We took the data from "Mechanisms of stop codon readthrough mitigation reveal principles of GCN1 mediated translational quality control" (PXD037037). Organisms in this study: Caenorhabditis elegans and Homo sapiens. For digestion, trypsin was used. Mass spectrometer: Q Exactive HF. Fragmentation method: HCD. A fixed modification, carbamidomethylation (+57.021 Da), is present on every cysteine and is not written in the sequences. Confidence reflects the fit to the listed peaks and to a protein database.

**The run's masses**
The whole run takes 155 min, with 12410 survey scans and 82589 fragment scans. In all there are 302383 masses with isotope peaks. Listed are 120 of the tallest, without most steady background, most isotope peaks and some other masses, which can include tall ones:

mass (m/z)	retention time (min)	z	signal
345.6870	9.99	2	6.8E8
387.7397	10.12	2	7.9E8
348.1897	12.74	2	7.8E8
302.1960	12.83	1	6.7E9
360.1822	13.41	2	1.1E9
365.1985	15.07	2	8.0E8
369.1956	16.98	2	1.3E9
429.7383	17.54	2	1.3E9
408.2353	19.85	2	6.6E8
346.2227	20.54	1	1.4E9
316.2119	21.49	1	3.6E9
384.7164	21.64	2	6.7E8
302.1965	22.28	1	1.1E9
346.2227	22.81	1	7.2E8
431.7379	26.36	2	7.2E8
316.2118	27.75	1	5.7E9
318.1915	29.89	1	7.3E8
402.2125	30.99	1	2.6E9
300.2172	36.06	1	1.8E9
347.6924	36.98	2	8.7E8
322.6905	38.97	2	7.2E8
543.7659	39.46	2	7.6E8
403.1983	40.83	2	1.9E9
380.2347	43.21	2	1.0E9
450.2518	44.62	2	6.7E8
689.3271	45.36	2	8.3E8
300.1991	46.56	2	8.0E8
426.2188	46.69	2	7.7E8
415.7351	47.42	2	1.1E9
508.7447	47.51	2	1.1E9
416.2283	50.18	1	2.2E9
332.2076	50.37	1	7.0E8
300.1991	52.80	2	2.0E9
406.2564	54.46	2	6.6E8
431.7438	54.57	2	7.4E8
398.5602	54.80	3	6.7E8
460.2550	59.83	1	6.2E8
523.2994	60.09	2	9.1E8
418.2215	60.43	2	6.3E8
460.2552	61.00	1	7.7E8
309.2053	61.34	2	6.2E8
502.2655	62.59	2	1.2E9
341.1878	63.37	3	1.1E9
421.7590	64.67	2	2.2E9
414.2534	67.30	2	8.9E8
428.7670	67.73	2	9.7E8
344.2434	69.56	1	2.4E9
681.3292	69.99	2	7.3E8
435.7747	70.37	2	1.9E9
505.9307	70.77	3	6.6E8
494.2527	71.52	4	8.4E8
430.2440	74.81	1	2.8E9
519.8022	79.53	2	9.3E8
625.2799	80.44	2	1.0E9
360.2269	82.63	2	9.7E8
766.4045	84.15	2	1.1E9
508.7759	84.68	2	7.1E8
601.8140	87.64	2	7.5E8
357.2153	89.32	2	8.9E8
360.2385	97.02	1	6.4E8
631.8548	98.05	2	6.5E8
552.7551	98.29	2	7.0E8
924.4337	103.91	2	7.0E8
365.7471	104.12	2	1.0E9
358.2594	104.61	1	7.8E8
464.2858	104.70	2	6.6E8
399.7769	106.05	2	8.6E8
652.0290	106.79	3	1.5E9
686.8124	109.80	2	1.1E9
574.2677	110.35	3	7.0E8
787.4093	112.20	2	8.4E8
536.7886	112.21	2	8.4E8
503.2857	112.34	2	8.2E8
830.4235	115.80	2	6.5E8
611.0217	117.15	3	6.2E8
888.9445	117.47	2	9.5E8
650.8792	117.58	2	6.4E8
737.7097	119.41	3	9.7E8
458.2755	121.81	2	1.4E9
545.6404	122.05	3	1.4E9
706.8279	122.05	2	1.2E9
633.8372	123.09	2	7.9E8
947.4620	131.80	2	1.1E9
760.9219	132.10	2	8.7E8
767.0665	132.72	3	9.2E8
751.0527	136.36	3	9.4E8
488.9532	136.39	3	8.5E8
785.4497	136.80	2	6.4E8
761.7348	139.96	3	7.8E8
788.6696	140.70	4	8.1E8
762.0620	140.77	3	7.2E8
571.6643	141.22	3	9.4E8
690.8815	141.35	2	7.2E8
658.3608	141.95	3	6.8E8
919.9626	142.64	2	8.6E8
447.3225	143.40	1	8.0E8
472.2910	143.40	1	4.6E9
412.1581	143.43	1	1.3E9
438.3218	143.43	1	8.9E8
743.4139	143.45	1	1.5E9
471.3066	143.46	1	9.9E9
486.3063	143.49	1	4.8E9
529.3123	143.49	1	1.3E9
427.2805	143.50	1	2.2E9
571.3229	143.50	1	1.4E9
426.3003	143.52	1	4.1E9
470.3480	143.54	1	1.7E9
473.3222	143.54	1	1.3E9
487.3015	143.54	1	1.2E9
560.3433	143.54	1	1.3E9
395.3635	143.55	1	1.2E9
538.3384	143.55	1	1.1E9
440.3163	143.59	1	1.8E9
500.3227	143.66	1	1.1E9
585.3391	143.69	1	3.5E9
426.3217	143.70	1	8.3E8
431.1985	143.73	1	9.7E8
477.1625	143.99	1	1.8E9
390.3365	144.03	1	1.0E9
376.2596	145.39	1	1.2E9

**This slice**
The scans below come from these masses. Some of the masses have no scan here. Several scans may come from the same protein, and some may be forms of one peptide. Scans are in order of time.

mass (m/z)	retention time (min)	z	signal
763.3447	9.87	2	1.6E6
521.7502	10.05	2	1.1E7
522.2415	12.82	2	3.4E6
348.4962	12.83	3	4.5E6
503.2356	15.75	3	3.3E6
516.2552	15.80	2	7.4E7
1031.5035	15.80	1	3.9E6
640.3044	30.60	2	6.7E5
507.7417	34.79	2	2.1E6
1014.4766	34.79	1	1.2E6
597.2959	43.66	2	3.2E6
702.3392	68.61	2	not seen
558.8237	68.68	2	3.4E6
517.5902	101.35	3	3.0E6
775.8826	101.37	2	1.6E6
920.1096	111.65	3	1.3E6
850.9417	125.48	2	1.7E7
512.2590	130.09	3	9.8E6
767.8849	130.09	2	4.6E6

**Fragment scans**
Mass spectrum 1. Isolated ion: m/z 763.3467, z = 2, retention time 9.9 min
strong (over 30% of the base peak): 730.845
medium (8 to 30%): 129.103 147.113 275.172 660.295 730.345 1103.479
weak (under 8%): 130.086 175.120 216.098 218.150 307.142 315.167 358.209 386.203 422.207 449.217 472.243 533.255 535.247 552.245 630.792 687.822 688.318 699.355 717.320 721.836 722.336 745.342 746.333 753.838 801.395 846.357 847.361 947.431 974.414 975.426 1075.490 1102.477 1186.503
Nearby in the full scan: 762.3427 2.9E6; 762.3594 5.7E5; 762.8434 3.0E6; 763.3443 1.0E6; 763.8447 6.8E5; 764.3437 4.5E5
ID: ASTREDGEGAQM(+15.99)GAK with an M+2 precursor [confident]
Explained peaks:
y1-18: 129.103
y1-17: 130.086
y1: 147.113
y2: 218.150
y3: 275.172
y4-64: 358.209
y4: 422.207
b6: 660.295
b7: 717.320
p-64^2: 730.345
p-64^2+i: 730.845
b8: 846.357
y9-17: 847.361
b10: 974.414
b11: 1102.477
b11+i: 1103.479

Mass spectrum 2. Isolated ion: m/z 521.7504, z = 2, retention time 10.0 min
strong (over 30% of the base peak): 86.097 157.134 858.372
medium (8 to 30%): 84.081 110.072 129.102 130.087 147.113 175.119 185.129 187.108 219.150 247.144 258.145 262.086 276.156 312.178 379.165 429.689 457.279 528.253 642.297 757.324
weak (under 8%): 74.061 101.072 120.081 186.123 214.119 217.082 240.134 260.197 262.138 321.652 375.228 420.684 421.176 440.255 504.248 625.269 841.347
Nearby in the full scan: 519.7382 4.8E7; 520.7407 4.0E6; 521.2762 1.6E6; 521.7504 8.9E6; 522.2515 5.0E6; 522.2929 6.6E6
ID: AITDNSEHR [confident]
Explained peaks:
immonium T: 74.061
immonium L/I: 86.097
immonium H: 110.072
a2: 157.134
y1: 175.119
b2: 185.129
internal-TD: 217.082
y2: 312.178
y5^2: 321.652
y6^2: 379.165
y7-18^2: 420.684
y7-17^2: 421.176
y7^2: 429.689
y4: 528.253
y5-17: 625.269
y5: 642.297
y6: 757.324
y7-17: 841.347
y7: 858.372

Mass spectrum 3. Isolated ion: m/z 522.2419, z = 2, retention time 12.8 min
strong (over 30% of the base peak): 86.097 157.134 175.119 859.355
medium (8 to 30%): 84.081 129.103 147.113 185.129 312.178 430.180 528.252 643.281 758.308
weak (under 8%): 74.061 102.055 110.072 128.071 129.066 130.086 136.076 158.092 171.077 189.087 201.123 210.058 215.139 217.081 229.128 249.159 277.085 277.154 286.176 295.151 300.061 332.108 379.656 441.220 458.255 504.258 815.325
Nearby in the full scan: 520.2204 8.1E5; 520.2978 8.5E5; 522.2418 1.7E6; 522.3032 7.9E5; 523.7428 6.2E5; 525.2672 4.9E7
Compared with scan 2, the neutral mass is about 0.98 Da heavier. Shared peaks include scan 2's b2, y1, y2 and y4. Shifted by that mass, divided by the ion's charge: scan 2's y5 to 643.281, y6 to 758.308, y6^2 to 379.656, y7 to 859.355, y7^2 to 430.180.
ID: AITDN(+0.98)SEHR [confident]
Explained peaks:
immonium T: 74.061
immonium L/I: 86.097
immonium E: 102.055
immonium H: 110.072
a2: 157.134
y1-17: 158.092
y1: 175.119
b2: 185.129
internal-TD-28: 189.087
internal-IT: 215.139
internal-TD: 217.081
b3: 286.176
y2-17: 295.151
y2: 312.178
internal-TDN(+0.98): 332.108
y6^2: 379.656
y7^2: 430.180
y3: 441.220
y4: 528.252
y5: 643.281
y6: 758.308
y7: 859.355

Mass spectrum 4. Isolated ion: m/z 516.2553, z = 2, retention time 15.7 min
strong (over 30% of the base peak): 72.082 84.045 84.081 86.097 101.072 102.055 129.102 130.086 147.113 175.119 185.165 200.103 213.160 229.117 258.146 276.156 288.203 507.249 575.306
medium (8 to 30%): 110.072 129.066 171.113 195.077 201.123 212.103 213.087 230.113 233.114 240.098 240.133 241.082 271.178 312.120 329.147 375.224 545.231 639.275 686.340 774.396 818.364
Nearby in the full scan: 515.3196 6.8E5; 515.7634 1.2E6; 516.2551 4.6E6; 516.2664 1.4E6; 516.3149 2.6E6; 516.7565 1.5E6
ID: QEAQAEVEK [confident]
Explained peaks:
immonium V: 72.082
immonium E-18: 84.045
immonium K-17: 84.081
a1: 101.072
immonium E: 102.055
y1-18: 129.102
y1-17: 130.086
y1: 147.113
internal-AQ: 200.103
internal-EV-28: 201.123
internal-EV: 229.117
a2: 230.113
b2-18: 240.098
b2-17: 241.082
y2-18: 258.146
y2: 276.156
b3-17: 312.120
b3: 329.147
y3: 375.224
p-18^2: 507.249
y5: 575.306
b6-18: 639.275
y6-17: 686.340
y7: 774.396

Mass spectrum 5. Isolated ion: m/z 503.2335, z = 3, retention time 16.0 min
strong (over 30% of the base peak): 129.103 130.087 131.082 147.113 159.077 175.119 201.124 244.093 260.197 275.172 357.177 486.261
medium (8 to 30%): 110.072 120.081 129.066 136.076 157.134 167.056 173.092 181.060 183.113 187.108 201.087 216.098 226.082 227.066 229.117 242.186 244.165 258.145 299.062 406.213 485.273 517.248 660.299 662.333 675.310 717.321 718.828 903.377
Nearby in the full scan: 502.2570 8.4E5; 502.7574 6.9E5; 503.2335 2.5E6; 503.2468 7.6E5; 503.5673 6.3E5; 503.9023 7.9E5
ID: ASTREDGEGAQMGAK [confident]
Explained peaks:
y1-18: 129.103
y1-17: 130.087
a2: 131.082
y1: 147.113
b2: 159.077
y2-17: 201.124
internal-GEG-18: 226.082
internal-GEG: 244.093
y3-17: 258.145
y3: 275.172
y4: 406.213
y5-17: 517.248
b6: 660.299
y7: 662.333
y13^2: 675.310
b7: 717.321
y14^2: 718.828
b9: 903.377

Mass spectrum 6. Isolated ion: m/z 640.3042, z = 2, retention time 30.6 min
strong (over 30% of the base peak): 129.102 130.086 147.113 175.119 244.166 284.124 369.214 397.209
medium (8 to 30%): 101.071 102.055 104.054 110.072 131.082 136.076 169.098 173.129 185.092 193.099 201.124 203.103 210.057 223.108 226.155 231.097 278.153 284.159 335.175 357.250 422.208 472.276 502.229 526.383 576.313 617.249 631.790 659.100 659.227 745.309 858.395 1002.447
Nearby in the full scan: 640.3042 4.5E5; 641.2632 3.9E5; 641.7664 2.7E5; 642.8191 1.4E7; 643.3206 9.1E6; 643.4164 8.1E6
ID: RDTEDQISGMK [confident]
Explained peaks:
immonium Q: 101.071
immonium E: 102.055
immonium M: 104.054
y1-18: 129.102
y1-17: 130.086
y1: 147.113
y2: 278.153
y3: 335.175
y4: 422.208
b4: 502.229
b5: 617.249
p-17^2: 631.790
b6: 745.309
b7: 858.395
b9: 1002.447

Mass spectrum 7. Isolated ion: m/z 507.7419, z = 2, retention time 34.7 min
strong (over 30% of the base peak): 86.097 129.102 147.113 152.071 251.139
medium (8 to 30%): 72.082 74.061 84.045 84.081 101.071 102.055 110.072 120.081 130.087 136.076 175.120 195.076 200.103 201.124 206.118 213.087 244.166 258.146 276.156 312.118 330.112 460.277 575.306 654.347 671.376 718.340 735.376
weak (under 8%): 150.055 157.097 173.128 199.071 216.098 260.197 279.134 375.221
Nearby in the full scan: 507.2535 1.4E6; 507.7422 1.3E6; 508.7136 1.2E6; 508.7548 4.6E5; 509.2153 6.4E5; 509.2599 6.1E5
Against scan 4, the neutral mass is about 17.03 Da lighter. Recurring here: that scan's y1, y2, y3 and y5. Moved by the same mass: that scan's b3 to 312.118.
ID: (-17.03)-QEAQAEVEK [confident]
Explained peaks:
immonium V: 72.082
a1: 84.045
immonium K-17: 84.081
immonium Q: 101.071
immonium E: 102.055
y1-18: 129.102
y1-17: 130.087
y1: 147.113
a2: 213.087
y2-18: 258.146
y2: 276.156
b3: 312.118
y3: 375.221
y5: 575.306

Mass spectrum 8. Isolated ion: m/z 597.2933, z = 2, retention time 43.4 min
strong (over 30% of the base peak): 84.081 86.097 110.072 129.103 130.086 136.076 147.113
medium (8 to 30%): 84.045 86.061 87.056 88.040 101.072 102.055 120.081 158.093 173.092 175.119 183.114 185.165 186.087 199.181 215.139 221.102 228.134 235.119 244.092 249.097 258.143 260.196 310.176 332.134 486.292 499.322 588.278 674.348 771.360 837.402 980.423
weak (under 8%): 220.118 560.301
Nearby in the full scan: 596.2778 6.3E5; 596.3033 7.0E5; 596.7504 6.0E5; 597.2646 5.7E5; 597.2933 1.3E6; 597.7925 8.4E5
ID: INEYNGNELK [confident]
Explained peaks:
immonium E-18: 84.045
immonium K-17: 84.081
immonium L/I: 86.097
immonium N: 87.056
immonium E: 102.055
y1-18: 129.103
y1-17: 130.086
immonium Y: 136.076
y1: 147.113
b2: 228.134
y2: 260.196
y5: 560.301
p-18^2: 588.278
y6: 674.348
y7: 837.402

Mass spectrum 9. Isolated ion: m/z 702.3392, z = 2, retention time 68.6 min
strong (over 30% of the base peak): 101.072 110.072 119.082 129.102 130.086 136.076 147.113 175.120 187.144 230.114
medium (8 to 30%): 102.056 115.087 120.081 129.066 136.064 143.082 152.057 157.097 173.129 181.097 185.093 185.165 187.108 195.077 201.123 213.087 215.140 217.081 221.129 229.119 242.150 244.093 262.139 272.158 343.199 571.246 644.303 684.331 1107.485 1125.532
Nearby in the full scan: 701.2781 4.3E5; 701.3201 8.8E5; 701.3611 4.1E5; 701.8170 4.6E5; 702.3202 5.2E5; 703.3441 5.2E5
ID: TIGAMVM(+15.99)IHGDDK [possible] / TIGAM(+15.99)VMIHGDDK [possible]
These differ only in where the modification sits.
Explained peaks, taking the likeliest candidate:
immonium H: 110.072
y1-18: 129.102
y1-17: 130.086
y1: 147.113
a2: 187.144
b2: 215.140
internal-IGA: 242.150
y2: 262.139
b3: 272.158
b4: 343.199
y5: 571.246
y6: 684.331
y11-64: 1125.532

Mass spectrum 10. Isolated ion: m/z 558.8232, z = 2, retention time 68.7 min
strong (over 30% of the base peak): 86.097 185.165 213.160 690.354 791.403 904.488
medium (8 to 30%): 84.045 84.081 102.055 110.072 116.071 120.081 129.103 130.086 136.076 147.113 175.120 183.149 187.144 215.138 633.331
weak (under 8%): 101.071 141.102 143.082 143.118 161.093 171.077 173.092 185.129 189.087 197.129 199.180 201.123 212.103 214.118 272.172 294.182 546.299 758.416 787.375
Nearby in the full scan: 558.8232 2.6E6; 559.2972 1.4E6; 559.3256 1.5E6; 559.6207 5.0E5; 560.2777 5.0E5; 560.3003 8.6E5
ID: VLITGSGSGIGR [possible] / VLITGSGSGLGR [possible]
I/L variants: identical fragment masses.
Explained peaks, taking the likeliest candidate:
immonium L/I: 86.097
y1: 175.120
a2: 185.165
internal-IT-28: 187.144
internal-IT-18: 197.129
b2: 213.160
internal-IT: 215.138
y6: 546.299
y7: 633.331
y8: 690.354
y9: 791.403
y10: 904.488

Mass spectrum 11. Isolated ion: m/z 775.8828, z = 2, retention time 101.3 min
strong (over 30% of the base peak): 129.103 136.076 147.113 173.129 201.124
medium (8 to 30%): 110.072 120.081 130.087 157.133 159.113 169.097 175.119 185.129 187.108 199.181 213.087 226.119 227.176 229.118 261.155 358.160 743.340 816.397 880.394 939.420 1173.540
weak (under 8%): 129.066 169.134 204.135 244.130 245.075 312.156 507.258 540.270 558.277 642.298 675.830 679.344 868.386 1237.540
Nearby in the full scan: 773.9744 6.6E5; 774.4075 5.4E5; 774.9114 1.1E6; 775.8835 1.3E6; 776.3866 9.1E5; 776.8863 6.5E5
ID: SLLDEIHTAM(+15.99)YNK [confident]
Explained peaks:
immonium H: 110.072
y1-18: 129.103
y1-17: 130.087
immonium Y: 136.076
y1: 147.113
a2: 173.129
internal-LL-28: 199.181
b2: 201.124
internal-LL: 227.176
internal-LD: 229.118
y2-17: 244.130
internal-DE: 245.075
y2: 261.155
internal-LDE: 358.160
y4-64: 507.258
b5-18: 540.270
b5: 558.277
y5: 642.298
y11^2: 675.830
y6-64: 679.344
y6: 743.340
y7-64: 816.397
y7: 880.394
y10: 1237.540

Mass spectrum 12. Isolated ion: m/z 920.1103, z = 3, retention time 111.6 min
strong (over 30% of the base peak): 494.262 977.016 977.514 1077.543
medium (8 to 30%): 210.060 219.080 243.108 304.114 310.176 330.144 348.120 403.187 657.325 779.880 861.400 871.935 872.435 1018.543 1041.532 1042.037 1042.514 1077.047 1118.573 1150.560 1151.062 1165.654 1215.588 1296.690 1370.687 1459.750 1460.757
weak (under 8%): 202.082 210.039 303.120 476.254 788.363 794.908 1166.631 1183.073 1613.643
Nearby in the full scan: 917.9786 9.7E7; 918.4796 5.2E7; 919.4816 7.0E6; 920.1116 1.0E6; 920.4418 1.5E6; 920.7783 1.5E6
ID: AGNSEM(+15.99)AEPIAIRPTSETVMYPSYK [confident]
Explained peaks:
internal-NS: 202.082
internal-M(+15.99)A: 219.080
b3: 243.108
y2: 310.176
b4: 330.144
internal-EM(+15.99)A: 348.120
y4-18: 476.254
y4: 494.262
y5: 657.325
y13^2: 779.880
y6: 788.363
y15^2: 871.935
y15^2+i: 872.435
y17^2: 977.016
y17^2+i: 977.514
y18^2: 1041.532
y19^2: 1077.047
y19^2+i: 1077.543
y20-64^2: 1118.573
y20^2: 1150.560
y20^2+i: 1151.062

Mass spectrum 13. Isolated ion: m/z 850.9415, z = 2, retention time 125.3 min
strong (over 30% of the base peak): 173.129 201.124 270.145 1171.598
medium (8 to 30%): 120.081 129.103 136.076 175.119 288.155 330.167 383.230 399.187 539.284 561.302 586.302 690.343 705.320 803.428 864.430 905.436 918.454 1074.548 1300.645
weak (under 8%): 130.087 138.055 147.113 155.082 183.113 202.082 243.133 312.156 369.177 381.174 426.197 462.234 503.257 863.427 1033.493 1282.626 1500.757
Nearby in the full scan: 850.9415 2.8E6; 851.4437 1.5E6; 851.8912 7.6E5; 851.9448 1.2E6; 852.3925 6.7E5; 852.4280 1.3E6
ID: SISIEPGVDIEVTRAD [confident]
Explained peaks:
internal-PG: 155.082
a2: 173.129
b2-18: 183.113
b2: 201.124
internal-IE: 243.133
b3-18: 270.145
b3: 288.155
internal-SIE-18: 312.156
internal-SIE: 330.167
internal-PGVD: 369.177
b4-18: 383.230
y4: 462.234
y5: 561.302
y11^2: 586.302
y6: 690.343
y7: 803.428
y8: 918.454
y10: 1074.548
y11: 1171.598
y12-18: 1282.626
y12: 1300.645
y14: 1500.757

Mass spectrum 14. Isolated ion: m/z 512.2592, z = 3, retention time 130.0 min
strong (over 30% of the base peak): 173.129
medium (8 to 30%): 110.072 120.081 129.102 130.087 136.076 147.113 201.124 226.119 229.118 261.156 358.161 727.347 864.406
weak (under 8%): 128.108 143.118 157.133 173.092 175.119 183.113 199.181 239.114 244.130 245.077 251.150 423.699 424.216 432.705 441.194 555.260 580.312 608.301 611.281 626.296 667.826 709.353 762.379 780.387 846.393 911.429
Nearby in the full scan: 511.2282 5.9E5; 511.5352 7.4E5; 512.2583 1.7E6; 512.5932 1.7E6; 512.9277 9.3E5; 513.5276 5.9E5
Relative to scan 11, the neutral mass is about 16.00 Da lighter. Shared peaks include scan 11's b2, y1 and y2. Moved by the same mass, divided by the ion's charge: that scan's y5 to 626.296, y6 to 727.347, y7 to 864.406, y11^2 to 667.826.
ID: SLLDEIHTAMYNK [confident]
Explained peaks:
immonium H: 110.072
y1-18: 129.102
y1-17: 130.087
immonium Y: 136.076
y1: 147.113
internal-TA: 173.092
a2: 173.129
b2-18: 183.113
b2: 201.124
internal-LD: 229.118
internal-HT: 239.114
y2-17: 244.130
internal-DE: 245.077
internal-IH: 251.150
y2: 261.156
internal-LDE: 358.161
y7-18^2: 423.699
y3: 424.216
y7^2: 432.705
internal-HTAM: 441.194
y4: 555.260
y10^2: 611.281
y5: 626.296
y11^2: 667.826
y6: 727.347
y7-18: 846.393
y7: 864.406

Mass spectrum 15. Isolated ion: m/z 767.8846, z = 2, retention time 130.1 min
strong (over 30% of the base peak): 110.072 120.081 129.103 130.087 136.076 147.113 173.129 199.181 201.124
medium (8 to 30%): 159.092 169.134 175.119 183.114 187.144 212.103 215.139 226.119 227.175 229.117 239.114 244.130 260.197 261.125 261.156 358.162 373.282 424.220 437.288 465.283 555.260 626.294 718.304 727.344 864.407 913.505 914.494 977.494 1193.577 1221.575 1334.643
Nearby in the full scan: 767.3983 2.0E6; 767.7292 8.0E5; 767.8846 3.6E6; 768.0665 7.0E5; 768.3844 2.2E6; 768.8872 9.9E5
Same neutral mass as scan 14, in a different charge state and at about the same time. The peaks in common include scan 14's b2, y1, y2, y3, y4, y5, y6 and y7.
ID: SLLDEIHTAMYNK [confident]
Explained peaks:
immonium H: 110.072
y1-18: 129.103
y1-17: 130.087
immonium Y: 136.076
y1: 147.113
a2: 173.129
b2-18: 183.114
internal-LL-28: 199.181
b2: 201.124
internal-LL: 227.175
internal-LD: 229.117
internal-HT: 239.114
y2-17: 244.130
y2: 261.156
internal-LDE: 358.162
y3: 424.220
y4: 555.260
y5: 626.294
y6: 727.344
y7: 864.407
y8: 977.494
y11: 1334.643

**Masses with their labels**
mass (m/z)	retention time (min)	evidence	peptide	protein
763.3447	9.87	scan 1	ASTREDGEGAQM(+15.99)GAK with an M+2 precursor	pars-1
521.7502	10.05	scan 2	AITDNSEHR	rps-20
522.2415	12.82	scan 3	AITDN(+0.98)SEHR	rps-20
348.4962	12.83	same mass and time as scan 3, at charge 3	AITDN(+0.98)SEHR	rps-20
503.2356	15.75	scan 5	ASTREDGEGAQMGAK	pars-1
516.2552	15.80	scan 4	QEAQAEVEK	vha-10
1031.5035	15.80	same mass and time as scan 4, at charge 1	QEAQAEVEK	vha-10
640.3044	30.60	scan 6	RDTEDQISGMK	vha-10
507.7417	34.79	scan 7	(-17.03)-QEAQAEVEK	vha-10
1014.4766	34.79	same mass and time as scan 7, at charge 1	(-17.03)-QEAQAEVEK	vha-10
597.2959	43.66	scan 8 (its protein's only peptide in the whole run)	INEYNGNELK	acp-7 (rests on one peptide)
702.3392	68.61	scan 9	TIGAMVM(+15.99)IHGDDK (site uncertain)	pars-1
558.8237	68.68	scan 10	VLITGSGSGIGR (I or L uncertain)	dhs-3
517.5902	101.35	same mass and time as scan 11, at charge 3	SLLDEIHTAM(+15.99)YNK	pars-1
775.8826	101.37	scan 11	SLLDEIHTAM(+15.99)YNK	pars-1
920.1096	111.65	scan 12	AGNSEM(+15.99)AEPIAIRPTSETVMYPSYK	pars-1
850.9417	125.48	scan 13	SISIEPGVDIEVTRAD	rps-20
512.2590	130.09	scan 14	SLLDEIHTAMYNK	pars-1
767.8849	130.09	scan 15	SLLDEIHTAMYNK	pars-1

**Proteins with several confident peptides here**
- Scans 1, 5, 9, 11, 12, 14 and 15: 4 peptides of proline--tRNA ligase (pars-1, Q22620). These scans cover residues 182-206, 354-366, 474-486 and 531-545 of its 581 residues.
- Scans 2, 3 and 13: 2 peptides of Small ribosomal subunit protein uS10 (rps-20, Q8WQA8). These scans cover residues 10-18 and 102-117 of its 117 residues.
- Scans 4, 6 and 7: 2 peptides of Probable V-type proton ATPase subunit G (vha-10, P91303). These scans cover residues 38-46 and 75-85 of its 126 residues.